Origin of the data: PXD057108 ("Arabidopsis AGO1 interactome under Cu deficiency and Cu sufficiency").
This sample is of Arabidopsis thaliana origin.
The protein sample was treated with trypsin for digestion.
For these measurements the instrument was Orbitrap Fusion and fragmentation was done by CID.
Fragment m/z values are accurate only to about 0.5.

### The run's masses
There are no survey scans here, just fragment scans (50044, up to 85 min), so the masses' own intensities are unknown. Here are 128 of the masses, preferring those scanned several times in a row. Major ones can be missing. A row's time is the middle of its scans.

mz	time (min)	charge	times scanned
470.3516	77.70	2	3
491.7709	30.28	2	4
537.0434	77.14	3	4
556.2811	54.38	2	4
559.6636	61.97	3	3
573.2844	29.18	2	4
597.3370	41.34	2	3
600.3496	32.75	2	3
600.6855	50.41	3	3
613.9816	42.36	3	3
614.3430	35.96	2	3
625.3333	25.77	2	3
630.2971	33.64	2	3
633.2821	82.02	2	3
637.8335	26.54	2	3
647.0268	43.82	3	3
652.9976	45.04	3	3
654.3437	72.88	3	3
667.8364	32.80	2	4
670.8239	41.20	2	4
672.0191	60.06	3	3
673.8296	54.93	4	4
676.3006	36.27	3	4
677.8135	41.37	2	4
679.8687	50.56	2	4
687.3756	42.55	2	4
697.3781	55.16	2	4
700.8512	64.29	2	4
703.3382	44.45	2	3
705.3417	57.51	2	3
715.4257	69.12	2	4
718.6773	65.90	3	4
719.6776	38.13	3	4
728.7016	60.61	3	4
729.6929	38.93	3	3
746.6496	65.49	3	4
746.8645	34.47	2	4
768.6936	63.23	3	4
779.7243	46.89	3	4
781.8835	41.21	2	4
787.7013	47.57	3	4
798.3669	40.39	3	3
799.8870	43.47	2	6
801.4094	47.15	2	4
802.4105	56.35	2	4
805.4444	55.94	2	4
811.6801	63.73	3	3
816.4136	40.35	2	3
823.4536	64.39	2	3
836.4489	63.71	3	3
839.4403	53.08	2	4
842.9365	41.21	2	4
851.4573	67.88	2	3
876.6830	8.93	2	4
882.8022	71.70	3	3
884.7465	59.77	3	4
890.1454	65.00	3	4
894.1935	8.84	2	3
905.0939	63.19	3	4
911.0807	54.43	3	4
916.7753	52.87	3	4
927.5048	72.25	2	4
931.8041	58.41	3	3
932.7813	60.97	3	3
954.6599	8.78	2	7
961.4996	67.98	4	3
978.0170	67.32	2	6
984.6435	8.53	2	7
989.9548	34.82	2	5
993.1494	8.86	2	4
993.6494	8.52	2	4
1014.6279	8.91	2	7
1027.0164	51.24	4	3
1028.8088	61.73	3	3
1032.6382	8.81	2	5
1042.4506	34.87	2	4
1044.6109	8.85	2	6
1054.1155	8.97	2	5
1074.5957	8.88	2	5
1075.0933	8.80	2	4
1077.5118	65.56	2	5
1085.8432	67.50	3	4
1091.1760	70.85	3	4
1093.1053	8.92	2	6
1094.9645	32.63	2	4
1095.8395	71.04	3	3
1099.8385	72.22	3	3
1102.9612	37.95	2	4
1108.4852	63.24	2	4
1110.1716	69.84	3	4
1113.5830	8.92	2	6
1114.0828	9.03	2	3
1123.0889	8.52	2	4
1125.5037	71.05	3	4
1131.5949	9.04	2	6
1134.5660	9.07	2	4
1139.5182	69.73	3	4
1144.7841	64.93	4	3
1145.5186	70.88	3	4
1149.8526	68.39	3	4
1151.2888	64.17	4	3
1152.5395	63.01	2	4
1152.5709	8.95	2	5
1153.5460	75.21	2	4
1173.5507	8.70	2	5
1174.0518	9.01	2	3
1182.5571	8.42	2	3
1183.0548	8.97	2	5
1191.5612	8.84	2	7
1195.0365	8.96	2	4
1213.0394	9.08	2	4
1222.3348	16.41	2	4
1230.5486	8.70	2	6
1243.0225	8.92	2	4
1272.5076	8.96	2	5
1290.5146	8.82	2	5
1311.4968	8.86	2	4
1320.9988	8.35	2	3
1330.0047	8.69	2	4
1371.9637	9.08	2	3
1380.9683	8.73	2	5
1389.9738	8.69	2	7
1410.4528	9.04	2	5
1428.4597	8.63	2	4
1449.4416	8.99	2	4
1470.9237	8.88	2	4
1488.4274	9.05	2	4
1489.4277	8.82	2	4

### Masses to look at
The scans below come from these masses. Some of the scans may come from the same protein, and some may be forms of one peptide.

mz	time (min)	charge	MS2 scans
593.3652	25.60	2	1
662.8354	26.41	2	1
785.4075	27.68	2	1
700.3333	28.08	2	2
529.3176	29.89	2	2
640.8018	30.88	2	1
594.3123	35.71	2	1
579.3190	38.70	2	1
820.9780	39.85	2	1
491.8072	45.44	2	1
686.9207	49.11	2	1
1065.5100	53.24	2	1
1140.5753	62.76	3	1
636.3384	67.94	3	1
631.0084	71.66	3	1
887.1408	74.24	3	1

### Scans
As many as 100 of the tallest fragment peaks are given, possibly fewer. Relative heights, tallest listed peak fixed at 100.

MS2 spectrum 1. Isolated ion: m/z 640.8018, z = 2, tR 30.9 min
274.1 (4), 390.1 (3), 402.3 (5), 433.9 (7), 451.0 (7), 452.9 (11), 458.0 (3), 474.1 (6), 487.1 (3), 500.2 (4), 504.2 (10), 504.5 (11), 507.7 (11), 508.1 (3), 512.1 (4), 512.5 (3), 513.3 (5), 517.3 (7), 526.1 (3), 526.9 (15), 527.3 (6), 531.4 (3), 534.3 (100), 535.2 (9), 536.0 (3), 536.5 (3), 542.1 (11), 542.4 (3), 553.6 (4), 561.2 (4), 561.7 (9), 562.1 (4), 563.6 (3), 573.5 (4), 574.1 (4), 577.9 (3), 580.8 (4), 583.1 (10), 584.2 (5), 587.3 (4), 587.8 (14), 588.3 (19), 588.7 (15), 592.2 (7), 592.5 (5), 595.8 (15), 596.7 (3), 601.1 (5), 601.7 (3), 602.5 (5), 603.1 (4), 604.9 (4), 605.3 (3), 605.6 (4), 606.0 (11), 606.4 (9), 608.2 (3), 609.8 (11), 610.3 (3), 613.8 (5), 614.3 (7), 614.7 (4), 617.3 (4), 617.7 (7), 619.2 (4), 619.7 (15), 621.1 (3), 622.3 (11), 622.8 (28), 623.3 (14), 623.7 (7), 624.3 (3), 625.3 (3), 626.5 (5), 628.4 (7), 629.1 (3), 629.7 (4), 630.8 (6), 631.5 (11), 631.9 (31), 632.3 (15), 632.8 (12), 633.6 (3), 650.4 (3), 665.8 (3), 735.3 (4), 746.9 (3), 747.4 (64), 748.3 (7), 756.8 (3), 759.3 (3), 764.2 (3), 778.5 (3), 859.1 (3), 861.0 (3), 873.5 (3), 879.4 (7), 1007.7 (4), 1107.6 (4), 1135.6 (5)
Marked peaks: 534.3 y4; 879.4 y7 +DDD; 402.3 b3 +C(+57.02)LK; 747.4 b6 +DDD; 500.2 b4-NH3; 614.3 b5-H2O; 504.2 y8(2+) or b8(2+); 631.9 prec-H2O(2+); 535.2 y4 iso1; 748.3 b6 iso1
Top candidate: C(+57.02)LKDDDPYVR
Estimated confidence: confident, 99%

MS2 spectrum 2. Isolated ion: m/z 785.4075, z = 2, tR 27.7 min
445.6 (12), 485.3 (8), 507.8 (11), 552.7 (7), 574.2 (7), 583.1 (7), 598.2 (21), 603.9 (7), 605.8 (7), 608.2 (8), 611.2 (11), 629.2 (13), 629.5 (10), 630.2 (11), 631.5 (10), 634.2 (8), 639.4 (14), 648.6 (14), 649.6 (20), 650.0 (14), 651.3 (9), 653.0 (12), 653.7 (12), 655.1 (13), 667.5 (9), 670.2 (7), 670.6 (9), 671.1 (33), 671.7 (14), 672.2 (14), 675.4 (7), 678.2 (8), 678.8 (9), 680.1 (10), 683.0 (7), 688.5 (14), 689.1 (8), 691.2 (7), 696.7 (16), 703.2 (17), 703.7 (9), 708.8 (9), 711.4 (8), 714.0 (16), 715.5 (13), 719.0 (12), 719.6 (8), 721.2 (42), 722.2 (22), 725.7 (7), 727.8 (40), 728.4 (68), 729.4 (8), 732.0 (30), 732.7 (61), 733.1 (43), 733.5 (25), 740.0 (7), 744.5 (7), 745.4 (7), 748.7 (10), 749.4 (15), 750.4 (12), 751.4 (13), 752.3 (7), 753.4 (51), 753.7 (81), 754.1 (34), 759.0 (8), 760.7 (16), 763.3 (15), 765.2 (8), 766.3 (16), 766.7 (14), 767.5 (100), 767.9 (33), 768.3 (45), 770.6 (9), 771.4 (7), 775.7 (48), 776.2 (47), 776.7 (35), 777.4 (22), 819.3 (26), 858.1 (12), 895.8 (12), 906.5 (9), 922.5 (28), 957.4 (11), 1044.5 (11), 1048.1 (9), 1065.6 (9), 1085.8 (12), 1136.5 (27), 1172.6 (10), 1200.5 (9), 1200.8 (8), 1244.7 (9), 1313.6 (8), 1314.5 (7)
Marked peaks: 688.5 y6; 922.5 y8 +SM(+15.99); 1200.5 y10 +DY; 1313.6 y11 +I; 721.2 y12(2+) +K; 485.3 b4; 631.5 b5-NH3; 776.2 prec-H2O(2+); 1314.5 y11 iso1
Top candidate: KKIDYSM(+15.99)QLNASR
Estimated confidence: probable, 90%

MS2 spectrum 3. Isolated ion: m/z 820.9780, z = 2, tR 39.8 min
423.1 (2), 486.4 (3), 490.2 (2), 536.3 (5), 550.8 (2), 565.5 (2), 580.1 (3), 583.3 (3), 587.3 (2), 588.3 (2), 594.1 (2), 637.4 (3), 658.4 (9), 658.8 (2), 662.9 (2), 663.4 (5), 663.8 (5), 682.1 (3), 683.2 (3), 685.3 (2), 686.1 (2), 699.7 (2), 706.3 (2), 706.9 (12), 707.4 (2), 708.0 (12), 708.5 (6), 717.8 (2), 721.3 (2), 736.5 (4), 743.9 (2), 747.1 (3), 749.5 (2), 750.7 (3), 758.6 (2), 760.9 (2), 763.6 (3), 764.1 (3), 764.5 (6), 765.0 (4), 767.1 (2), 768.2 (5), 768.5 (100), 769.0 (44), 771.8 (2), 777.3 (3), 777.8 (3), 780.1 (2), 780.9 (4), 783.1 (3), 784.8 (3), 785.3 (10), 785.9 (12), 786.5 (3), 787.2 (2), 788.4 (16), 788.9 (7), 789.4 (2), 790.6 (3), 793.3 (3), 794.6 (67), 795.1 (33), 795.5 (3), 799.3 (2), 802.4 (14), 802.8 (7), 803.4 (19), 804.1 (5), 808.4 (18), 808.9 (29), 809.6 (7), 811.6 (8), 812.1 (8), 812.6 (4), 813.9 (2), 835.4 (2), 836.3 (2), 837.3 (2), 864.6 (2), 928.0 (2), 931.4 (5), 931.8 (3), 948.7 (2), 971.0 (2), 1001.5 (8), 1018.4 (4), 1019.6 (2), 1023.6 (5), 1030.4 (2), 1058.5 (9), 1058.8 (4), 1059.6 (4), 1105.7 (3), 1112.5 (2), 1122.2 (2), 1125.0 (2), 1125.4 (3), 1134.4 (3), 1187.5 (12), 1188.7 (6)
Marked peaks: 423.1 y3 +FTR; 536.3 y4 +L; 736.5 y6 +VT; 1001.5 y8 +HQ; 1058.5 y9 +G; 1187.5 y10 +E; 658.4 y11(2+) +K; 583.3 b5; 777.3 b7 +GH; 1105.7 b10 +QVT; 1188.7 y10 iso1
Top candidate: ILVKEGHQVTLFTR
Estimated confidence: probable, 90%

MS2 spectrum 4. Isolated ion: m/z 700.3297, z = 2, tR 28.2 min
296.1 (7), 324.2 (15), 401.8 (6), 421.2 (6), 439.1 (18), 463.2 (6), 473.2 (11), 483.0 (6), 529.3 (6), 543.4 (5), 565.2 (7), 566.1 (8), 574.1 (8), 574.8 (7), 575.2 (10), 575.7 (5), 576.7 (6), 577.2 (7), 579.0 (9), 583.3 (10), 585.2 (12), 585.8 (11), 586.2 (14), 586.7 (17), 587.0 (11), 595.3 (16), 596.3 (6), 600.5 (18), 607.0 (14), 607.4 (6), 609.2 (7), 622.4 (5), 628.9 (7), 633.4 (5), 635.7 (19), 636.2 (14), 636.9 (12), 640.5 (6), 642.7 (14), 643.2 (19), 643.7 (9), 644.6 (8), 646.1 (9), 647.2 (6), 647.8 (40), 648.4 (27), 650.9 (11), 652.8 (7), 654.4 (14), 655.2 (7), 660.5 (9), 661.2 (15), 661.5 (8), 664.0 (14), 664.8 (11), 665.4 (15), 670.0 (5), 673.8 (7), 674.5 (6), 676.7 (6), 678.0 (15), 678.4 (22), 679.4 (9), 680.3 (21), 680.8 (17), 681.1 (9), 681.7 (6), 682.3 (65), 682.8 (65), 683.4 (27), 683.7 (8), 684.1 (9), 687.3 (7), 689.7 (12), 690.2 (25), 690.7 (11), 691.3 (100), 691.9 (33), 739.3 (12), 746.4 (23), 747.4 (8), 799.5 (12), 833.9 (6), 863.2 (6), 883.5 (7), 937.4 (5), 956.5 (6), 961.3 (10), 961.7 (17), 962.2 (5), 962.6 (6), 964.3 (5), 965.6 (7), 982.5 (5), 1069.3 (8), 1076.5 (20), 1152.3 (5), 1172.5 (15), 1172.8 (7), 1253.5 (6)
Marked peaks: 583.3 y5; 746.4 y6 +Y; 1076.5 y9 +DSK; 607.4 y10(2+) +H; 324.2 b3 +(+42.01)-SGH; 439.1 b4 +D; 654.4 b6 +SK; 1253.5 b11; 421.2 b4-H2O; 296.1 a3; 691.3 prec-H2O(2+); 655.2 b6 iso1; 747.4 y6 iso1
Top candidate: (+42.01)-SGHDSKYFSTTK
Estimated confidence: confident, 99%

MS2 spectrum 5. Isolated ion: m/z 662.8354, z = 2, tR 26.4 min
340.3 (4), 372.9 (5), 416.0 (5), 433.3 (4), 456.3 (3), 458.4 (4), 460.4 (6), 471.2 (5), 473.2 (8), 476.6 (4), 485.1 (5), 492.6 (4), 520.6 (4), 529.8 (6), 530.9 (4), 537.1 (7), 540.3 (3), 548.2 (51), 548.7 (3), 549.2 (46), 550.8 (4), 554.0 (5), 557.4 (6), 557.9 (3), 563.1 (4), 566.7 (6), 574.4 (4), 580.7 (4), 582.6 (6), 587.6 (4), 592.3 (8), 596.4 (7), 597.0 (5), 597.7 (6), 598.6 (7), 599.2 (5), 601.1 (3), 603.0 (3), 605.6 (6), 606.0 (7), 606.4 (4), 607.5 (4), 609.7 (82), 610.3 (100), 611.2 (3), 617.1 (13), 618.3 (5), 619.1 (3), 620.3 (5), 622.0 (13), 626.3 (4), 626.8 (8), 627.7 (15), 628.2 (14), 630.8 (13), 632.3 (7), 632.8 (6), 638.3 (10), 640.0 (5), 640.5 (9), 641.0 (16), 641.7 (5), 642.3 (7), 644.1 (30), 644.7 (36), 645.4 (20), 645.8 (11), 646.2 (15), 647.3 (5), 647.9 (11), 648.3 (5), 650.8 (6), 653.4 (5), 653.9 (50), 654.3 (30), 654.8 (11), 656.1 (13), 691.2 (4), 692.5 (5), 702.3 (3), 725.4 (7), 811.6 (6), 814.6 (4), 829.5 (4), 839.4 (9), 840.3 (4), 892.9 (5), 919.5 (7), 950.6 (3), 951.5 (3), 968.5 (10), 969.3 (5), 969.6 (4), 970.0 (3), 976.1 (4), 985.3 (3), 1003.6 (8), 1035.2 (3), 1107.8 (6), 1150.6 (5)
Marked peaks: 638.3 y5; 725.4 y6 +S; 839.4 y7 +N; 968.5 y8 +E; 1003.6 b9; 1150.6 b10 +F; 433.3 y3-NH3; 620.3 y5-H2O; 340.3 b3-NH3; 653.9 prec-H2O(2+); 840.3 y7 iso1
Top candidate: SLRENSTSQFR
Estimated confidence: probable, 95%

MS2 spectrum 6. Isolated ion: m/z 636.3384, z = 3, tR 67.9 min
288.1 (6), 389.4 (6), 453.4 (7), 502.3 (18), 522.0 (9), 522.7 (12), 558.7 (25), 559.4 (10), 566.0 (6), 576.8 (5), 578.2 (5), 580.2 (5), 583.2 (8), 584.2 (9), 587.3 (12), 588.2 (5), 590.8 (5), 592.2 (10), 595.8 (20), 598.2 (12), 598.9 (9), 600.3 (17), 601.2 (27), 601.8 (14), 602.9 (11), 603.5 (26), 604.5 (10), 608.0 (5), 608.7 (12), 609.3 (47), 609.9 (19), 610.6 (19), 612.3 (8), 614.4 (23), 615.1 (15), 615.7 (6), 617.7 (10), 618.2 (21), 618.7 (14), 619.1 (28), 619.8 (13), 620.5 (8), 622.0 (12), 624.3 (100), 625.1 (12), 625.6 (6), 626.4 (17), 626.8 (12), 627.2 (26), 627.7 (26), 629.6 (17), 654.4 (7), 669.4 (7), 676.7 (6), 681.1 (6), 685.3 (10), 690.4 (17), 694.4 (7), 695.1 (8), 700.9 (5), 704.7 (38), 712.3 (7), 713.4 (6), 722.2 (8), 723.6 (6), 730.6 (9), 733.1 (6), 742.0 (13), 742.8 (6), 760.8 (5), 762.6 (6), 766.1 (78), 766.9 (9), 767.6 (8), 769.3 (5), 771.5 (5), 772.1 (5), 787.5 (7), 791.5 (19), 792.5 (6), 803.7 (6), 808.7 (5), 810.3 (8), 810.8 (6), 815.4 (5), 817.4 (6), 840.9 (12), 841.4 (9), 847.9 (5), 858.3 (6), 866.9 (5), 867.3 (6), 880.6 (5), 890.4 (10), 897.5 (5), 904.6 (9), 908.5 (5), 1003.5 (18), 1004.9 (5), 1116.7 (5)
Marked peaks: 288.1 y2 +IR; 603.5 y5 +TDV; 690.4 y6 +S; 791.5 y7 +T; 904.6 y8 +I; 767.6 y13(2+); 880.6 y15(2+) +IL; 890.4 b7; 1003.5 b8 +L; 1116.7 b9 +I; 609.3 b10(2+) +T; 760.8 b13(2+) +STD; 600.3 b10-H2O(2+); 502.3 y4 or b4; 604.5 y5 iso1; 792.5 y7 iso1
Top candidate: M(+15.99)ILQQMELITSTDVIR
Estimated confidence: possible, 50%
Competing matches: MILQQM(+15.99)ELITSTDVIR - possible, 40%
The peaks do not settle the modification site.

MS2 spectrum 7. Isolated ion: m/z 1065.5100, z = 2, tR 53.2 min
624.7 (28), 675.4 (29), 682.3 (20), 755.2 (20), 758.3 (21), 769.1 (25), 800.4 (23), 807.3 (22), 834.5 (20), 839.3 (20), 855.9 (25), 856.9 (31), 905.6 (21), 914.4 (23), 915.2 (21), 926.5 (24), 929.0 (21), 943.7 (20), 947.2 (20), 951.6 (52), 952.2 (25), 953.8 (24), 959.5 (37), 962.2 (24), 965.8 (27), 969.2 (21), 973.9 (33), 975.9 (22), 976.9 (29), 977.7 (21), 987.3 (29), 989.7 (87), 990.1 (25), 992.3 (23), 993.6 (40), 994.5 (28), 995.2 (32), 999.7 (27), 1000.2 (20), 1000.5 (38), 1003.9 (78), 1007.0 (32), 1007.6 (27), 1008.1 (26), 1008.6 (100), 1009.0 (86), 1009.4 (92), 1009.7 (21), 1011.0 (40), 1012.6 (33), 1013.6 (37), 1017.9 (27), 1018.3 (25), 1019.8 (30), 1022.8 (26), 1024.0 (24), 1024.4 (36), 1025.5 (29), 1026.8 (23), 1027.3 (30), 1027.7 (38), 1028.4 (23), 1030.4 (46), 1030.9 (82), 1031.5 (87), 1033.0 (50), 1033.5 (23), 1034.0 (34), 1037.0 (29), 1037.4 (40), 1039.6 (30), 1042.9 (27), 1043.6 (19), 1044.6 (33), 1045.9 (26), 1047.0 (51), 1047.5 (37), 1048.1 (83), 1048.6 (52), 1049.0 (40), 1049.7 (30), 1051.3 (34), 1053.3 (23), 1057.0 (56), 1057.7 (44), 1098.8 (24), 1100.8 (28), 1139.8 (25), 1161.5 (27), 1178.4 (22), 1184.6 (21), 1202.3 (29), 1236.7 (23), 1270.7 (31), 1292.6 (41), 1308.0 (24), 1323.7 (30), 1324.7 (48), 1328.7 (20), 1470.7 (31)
Marked peaks: 675.4 y6; 993.6 y9 +NGF; 1236.7 y11 +EN; 1323.7 y12 +S; 1470.7 y13 +F; 807.3 b7; 994.5 y9 iso1
Top candidate: DTTTQLFSENNGFGSIDKR
Estimated confidence: probable, 90%

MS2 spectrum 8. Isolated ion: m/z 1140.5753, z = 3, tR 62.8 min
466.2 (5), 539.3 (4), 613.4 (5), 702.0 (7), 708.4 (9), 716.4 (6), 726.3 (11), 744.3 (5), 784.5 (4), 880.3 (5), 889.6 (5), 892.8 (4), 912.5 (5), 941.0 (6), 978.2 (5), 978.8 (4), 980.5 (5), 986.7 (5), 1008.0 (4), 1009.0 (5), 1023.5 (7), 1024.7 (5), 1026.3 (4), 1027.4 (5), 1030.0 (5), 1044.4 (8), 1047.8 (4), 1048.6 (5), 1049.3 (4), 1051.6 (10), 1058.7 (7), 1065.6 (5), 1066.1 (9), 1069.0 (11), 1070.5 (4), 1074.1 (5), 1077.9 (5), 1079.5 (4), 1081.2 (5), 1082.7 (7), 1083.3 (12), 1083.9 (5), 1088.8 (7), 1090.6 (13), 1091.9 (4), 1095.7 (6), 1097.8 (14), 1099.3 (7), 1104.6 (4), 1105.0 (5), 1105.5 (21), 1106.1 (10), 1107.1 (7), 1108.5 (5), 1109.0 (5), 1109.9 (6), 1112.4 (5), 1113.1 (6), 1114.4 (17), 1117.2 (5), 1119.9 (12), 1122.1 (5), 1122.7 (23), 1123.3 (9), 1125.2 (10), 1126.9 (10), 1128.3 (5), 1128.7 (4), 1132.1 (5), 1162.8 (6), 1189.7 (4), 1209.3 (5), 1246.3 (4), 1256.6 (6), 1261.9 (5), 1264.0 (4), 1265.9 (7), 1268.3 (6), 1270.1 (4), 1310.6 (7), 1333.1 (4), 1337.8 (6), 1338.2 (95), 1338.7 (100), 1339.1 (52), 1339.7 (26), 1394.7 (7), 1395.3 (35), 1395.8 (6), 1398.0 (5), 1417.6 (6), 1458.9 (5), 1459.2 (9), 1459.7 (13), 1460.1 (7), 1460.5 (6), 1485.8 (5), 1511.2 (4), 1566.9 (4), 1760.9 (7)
Marked peaks: 1097.8 y21(2+); 1246.3 y24(2+) +SLP; 1338.2 y26(2+) +PS; 1394.7 y27(2+) +L; 1459.7 y28(2+) +E; 1069.0 y31(3+) +SSL; 744.3 b7; 1128.7 b11; 1114.4 b22(2+); 726.3 b7-H2O or y21-H2O(3+)
Top candidate: TLSSLELPSSLPVASGQSVYPLDGGSSSENQRR as its M+1 isotope
Estimated confidence: possible, 40%
Competing matches: TLSSLELPSSLPVASGQSVYPLDGGSSSEN(+0.98)QRR - unlikely, 20%; TLSSLELPSSLPVASGQSVYPLDGGSSSENQ(+0.98)RR - unlikely, 15%; TLSSLELPSSLPVASGQ(+0.98)SVYPLDGGSSSENQRR - unlikely, 10%

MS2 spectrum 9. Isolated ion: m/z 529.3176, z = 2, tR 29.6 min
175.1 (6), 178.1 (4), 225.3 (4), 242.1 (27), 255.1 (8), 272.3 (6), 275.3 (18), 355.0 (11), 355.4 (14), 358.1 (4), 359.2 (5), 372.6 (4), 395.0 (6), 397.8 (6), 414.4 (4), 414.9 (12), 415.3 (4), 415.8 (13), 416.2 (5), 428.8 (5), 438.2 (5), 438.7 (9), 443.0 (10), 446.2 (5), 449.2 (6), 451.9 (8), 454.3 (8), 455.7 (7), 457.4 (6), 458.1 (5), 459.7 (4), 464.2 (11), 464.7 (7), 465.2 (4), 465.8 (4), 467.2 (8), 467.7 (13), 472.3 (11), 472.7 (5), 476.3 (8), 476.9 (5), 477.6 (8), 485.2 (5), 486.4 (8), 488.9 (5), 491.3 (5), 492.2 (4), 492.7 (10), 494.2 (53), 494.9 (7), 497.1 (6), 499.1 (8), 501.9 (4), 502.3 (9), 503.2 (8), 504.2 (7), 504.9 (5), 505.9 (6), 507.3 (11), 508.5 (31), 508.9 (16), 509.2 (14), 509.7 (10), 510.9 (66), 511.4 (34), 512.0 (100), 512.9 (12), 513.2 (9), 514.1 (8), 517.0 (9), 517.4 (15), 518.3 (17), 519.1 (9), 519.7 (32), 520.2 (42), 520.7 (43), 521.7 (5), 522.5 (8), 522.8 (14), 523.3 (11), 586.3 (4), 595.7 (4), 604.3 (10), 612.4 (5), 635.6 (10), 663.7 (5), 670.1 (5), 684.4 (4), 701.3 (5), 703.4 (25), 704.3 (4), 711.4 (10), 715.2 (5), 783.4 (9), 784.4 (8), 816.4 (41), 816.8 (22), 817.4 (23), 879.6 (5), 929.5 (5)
Marked peaks: 275.3 y2 +KK; 604.3 y5 +EAE; 703.4 y6 +V; 816.4 y7 +L; 242.1 b2 +LQ; 355.4 b3 +L; 454.3 b4 +V; 783.4 b7 +EAE; 457.4 y4-H2O; 586.3 y5-H2O; 520.7 prec-H2O(2+); 704.3 y6 iso1
Top candidate: LQLVEAEKK
Estimated confidence: probable, 95%

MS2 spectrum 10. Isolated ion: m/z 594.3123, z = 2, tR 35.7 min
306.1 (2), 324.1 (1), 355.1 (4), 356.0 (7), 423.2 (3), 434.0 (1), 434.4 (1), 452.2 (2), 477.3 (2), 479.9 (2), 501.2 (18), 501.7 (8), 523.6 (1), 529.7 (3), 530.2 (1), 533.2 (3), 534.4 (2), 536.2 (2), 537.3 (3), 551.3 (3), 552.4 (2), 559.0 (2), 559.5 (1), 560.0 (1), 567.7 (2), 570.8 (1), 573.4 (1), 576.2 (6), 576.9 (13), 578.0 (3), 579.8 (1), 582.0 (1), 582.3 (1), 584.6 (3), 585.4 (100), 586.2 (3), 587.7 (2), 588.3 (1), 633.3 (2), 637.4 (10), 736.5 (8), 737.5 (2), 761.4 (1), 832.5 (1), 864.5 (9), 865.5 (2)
Relative to scan 3, the neutral mass is about 453.33 Da lighter. Shared peaks include that scan's y3, y4 and y6.
Marked peaks: 423.2 y3 +FTR; 536.2 y4 +L; 637.4 y5 +T; 736.5 y6 +V; 864.5 y7 +Q; 501.2 y8(2+) +H; 452.2 b4; 551.3 b5 +V; 306.1 b3-H2O; 533.2 b5-H2O; 585.4 prec-H2O(2+); 737.5 y6 iso1; 865.5 y7 iso1
Top candidate: EGHQVTLFTR
Estimated confidence: confident, 99%

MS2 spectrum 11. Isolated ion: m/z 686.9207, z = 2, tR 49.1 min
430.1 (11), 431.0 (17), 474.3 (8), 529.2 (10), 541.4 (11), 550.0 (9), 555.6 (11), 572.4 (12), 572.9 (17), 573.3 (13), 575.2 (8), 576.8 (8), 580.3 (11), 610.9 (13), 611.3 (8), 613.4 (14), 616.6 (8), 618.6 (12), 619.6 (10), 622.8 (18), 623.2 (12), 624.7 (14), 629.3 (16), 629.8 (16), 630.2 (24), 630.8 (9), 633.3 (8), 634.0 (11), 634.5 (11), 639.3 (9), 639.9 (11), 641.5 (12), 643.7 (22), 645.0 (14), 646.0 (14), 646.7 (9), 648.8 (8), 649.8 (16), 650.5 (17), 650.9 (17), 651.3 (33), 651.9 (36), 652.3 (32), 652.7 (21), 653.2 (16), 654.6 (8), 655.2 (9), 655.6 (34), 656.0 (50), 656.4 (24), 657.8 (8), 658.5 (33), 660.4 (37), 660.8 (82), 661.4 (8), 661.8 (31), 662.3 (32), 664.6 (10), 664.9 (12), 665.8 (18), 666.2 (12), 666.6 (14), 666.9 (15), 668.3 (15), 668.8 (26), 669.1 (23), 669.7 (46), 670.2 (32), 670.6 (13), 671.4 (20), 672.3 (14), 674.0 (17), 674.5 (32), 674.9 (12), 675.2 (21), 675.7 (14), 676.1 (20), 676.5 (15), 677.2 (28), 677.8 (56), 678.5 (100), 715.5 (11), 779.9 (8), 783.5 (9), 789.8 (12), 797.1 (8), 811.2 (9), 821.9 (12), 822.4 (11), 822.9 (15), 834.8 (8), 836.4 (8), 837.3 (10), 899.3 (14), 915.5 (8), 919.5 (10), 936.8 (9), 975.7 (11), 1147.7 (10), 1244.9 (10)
Marked peaks: 474.3 y4; 715.5 y6 +LQ; 975.7 y8 +FL; 1147.7 y10 +TA; 1244.9 y11 +P; 658.5 b6; 677.8 prec-H2O(2+)
Top candidate: KPTAFLLQTVVR
Estimated confidence: probable, 90%

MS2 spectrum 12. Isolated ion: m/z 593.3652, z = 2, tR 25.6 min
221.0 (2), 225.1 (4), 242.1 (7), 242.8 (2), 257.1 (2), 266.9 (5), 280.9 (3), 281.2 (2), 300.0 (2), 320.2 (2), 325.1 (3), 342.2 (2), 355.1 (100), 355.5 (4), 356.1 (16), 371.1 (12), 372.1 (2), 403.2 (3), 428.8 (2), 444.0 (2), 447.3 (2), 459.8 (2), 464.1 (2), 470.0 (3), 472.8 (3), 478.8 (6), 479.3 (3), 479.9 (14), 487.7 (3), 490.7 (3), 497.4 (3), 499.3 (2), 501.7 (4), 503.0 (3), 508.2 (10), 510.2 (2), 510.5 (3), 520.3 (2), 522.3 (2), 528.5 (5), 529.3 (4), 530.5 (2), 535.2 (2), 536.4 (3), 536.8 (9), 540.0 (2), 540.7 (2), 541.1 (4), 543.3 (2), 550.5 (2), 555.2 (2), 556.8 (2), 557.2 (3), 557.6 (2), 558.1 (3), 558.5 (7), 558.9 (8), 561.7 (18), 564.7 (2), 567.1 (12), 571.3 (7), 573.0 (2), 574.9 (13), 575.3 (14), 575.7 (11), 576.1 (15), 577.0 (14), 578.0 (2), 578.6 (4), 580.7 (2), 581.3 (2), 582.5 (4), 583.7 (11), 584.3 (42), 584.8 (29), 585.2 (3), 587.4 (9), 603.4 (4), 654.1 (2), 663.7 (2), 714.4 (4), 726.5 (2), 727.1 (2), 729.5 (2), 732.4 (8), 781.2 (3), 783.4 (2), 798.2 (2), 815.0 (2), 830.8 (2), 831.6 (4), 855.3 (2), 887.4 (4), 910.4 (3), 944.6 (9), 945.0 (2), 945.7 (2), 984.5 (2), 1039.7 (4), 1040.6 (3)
Against scan 9, the neutral mass is about 128.10 Da heavier. Recurring here: scan 9's b2, b3 and b7. Shifted by that mass: that scan's y5 to 732.4 (y6 here), y6 to 831.6 (y7 here), y7 to 944.6 (y8 here).
Marked peaks: 603.4 y5; 732.4 y6 +E; 831.6 y7 +V; 944.6 y8 +L; 536.8 y9(2+) +Q; 242.1 b2 +LQ; 355.1 b3 +L; 783.4 b7; 1039.7 b9 +KK; 714.4 y6-H2O; 225.1 b2-NH3; 584.3 prec-H2O(2+); 1040.6 b9 iso1
Top candidate: LQLVEAEKKK
Estimated confidence: confident, 99%

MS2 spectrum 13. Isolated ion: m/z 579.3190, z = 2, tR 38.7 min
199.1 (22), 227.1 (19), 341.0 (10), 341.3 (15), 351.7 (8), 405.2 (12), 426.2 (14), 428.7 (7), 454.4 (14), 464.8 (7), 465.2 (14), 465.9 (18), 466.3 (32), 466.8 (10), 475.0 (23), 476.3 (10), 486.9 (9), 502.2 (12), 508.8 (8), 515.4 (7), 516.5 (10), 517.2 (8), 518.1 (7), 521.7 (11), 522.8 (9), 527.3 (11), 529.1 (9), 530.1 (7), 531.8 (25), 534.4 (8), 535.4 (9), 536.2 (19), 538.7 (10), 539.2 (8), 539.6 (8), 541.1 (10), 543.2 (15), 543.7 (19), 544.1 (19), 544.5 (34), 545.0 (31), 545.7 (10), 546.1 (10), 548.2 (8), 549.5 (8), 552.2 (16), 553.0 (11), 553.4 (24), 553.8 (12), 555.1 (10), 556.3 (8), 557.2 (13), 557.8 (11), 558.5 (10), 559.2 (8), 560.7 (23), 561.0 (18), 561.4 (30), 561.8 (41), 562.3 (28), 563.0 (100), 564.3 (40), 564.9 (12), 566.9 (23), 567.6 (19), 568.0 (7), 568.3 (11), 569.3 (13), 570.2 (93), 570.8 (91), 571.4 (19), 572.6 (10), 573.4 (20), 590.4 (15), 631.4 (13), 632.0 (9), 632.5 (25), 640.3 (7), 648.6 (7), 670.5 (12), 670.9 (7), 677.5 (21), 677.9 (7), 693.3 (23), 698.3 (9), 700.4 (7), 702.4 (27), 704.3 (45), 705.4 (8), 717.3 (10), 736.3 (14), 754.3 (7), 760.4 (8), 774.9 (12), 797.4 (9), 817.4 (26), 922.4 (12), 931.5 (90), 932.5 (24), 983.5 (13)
Marked peaks: 405.2 y3 +TER; 476.3 y4 +A; 590.4 y5 +N; 704.3 y6 +N; 817.4 y7 +L; 931.5 y8 +N; 466.3 y8(2+); 227.1 b2 +LI; 341.3 b3 +N; 454.4 b4 +L; 983.5 b9; 199.1 a2; 570.2 prec-H2O(2+); 705.4 y6 iso1; 932.5 y8 iso1
Top candidate: LINLNNATER
Estimated confidence: confident, 98%

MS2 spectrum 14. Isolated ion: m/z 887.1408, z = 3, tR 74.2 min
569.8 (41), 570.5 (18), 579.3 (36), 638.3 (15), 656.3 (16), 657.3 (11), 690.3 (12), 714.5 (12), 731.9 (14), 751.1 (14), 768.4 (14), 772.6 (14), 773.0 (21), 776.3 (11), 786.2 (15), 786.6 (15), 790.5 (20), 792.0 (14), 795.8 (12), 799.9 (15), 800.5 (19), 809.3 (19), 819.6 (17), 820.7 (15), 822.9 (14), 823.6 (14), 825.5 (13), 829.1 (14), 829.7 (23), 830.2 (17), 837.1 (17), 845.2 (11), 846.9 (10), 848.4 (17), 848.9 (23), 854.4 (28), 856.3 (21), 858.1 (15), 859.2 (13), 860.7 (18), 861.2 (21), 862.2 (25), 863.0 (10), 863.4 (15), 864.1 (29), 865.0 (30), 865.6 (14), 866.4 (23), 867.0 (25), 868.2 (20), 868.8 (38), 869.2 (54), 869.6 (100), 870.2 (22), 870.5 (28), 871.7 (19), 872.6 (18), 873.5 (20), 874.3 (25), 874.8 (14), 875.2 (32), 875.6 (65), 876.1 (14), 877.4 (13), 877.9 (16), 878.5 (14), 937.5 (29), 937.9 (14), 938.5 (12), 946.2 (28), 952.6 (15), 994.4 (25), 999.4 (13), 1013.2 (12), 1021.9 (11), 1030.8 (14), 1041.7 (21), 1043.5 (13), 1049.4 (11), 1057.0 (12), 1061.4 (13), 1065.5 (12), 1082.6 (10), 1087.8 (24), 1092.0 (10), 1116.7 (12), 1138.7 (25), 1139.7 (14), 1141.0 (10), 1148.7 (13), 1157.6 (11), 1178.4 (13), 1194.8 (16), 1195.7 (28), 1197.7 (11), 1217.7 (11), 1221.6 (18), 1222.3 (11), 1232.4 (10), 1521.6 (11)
Marked peaks: 1041.7 y10; 1138.7 y11 +P; 569.8 y11(2+); 1195.7 y12 +G; 799.9 y16(2+); 864.1 y17(2+) +Q; 937.5 y18(2+) +F; 1061.4 b9; 768.4 b7-H2O; 1043.5 b9-H2O or y20(2+); 1157.6 y22(2+) or b10-H2O; 1139.7 y11 iso1
Top candidate: TMLPMVLFQNMSAGPPSSLLQVAVK
Estimated confidence: probable, 90%

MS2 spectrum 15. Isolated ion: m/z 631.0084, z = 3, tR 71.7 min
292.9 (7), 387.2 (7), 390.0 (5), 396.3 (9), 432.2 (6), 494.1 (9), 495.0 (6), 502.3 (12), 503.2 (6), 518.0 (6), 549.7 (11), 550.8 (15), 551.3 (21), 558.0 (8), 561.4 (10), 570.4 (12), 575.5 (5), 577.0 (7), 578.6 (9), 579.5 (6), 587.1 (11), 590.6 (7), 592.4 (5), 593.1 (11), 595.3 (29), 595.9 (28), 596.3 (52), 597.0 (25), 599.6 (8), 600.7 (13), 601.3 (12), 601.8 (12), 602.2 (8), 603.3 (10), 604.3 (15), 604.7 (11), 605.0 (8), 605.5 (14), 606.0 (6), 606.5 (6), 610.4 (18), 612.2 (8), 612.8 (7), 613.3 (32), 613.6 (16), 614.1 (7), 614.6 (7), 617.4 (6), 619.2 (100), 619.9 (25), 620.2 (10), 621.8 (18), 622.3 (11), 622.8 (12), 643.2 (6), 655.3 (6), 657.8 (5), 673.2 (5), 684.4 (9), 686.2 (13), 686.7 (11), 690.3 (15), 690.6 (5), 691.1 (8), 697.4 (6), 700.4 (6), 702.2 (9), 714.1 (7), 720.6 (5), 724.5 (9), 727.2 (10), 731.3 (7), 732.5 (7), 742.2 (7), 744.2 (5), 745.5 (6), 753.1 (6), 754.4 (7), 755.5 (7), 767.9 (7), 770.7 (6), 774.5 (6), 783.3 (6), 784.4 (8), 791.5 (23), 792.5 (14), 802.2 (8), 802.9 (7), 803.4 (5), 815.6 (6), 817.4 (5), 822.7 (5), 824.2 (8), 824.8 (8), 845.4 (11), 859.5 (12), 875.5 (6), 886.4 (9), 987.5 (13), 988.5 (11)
Marked peaks: 502.3 y4; 603.3 y5 +T; 690.3 y6 +S; 791.5 y7 +T; 824.2 y14(2+); 987.5 b8; 550.8 b9(2+) +I; 601.3 b10(2+) +T; 596.3 b5-H2O; 792.5 y7 iso1
Top candidate: MILQQMELITSTDVIR
Estimated confidence: confident, 99%

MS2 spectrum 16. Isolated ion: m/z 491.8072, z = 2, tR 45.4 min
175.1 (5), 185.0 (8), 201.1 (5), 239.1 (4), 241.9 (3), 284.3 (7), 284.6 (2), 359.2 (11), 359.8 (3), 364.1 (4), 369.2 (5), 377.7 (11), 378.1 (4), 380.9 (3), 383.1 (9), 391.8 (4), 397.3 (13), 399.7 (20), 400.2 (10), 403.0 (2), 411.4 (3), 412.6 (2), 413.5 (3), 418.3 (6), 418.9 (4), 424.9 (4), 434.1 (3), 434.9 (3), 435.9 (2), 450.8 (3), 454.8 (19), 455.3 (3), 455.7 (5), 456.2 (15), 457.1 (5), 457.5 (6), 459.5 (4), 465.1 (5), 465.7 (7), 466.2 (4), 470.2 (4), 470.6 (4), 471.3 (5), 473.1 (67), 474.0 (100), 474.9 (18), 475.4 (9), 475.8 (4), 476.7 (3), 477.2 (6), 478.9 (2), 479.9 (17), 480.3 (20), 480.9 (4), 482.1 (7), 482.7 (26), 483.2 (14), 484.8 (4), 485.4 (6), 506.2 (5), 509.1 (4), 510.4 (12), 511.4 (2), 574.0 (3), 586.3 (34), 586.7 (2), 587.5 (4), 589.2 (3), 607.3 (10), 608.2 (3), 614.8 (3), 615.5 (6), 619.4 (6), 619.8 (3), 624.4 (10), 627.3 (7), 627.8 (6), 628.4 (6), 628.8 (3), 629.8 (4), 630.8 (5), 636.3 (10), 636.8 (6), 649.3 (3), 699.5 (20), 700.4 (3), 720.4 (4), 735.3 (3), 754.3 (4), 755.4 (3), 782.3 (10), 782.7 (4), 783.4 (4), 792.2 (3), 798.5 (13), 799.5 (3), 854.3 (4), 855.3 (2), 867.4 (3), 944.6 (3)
Marked peaks: 175.1 y1 +R; 359.2 y3 +PS; 473.1 y4 +N; 586.3 y5 +L; 699.5 y6 +L; 798.5 y7 +V; 399.7 y7(2+); 185.0 b2 +LA; 284.3 b3 +V; 397.3 b4 +L; 510.4 b5 +L; 624.4 b6 +N; 455.3 y4-H2O; 456.2 y4-NH3; 607.3 b6-NH3; 482.7 prec-H2O(2+); 457.1 y4-NH3 iso1; 511.4 b5 iso1; 608.2 b6-NH3 iso1; 700.4 y6 iso1; 799.5 y7 iso1
Top candidate: LAVLLNPSR
Estimated confidence: confident, 99%

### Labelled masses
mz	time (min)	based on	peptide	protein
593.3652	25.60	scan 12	LQLVEAEKKK	VHA-E1 (or a close relative)
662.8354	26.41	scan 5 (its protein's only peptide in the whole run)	SLRENSTSQFR	RHIP1 (rests on one peptide)
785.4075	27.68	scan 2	KKIDYSM(+15.99)QLNASR	VHA-E1 (or a close relative)
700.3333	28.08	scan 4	(+42.01)-SGHDSKYFSTTK	BETAB-AD (or a close relative)
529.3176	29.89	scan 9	LQLVEAEKK	VHA-E1 (or a close relative)
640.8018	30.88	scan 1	C(+57.02)LKDDDPYVR	BETAB-AD (or a close relative)
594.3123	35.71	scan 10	EGHQVTLFTR	CSP41B
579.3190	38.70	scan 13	LINLNNATER	SDJ3
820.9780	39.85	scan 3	ILVKEGHQVTLFTR	CSP41B
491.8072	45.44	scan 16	LAVLLNPSR	SDJ3
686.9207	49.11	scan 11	KPTAFLLQTVVR	NUP58
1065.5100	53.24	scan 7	DTTTQLFSENNGFGSIDKR	TBC1 domain family member 15 (F4KG91)
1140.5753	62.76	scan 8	TLSSLELPSSLPVASGQSVYPLDGGSSSENQRR as its M+1 isotope (modification uncertain)	TBC1 domain family member 15 (F4KG91)
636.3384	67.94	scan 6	M(+15.99)ILQQMELITSTDVIR (site uncertain)	BETAB-AD (or a close relative)
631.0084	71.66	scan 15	MILQQMELITSTDVIR	BETAB-AD (or a close relative)
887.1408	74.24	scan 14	TMLPMVLFQNMSAGPPSSLLQVAVK	BETAB-AD

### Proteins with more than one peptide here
- Scans 1, 4, 6, 14 and 15: 4 peptides of Beta-adaptin-like protein B (BETAB-AD, Q9SUS3). These scans cover residues 2-13, 131-140, 263-278 and 739-763 of its 894 residues. 3 of the peptides could also come from a close relative.
- Scans 2, 9 and 12: 3 peptides of V-type proton ATPase subunit E1 (VHA-E1, Q39258). These scans cover residues 41-50 and 66-78 of its 230 residues. Each could also come from a close relative.
- Scans 3 and 10: 2 peptides of Chloroplast stem-loop binding protein of 41 kDa b, chloroplastic (CSP41B, Q9SA52). These scans cover residues 72-85 of its 378 residues.
- Scans 7 and 8: 2 peptides of TBC1 domain family member 15 (At5g52580, F4KG91). These scans cover residues 183-215 and 261-279 of its 690 residues.
- Scans 13 and 16: 2 peptides of Chaperone DnaJ-domain superfamily protein (SDJ3, Q0WQM3). These scans cover residues 105-113 and 263-272 of its 797 residues.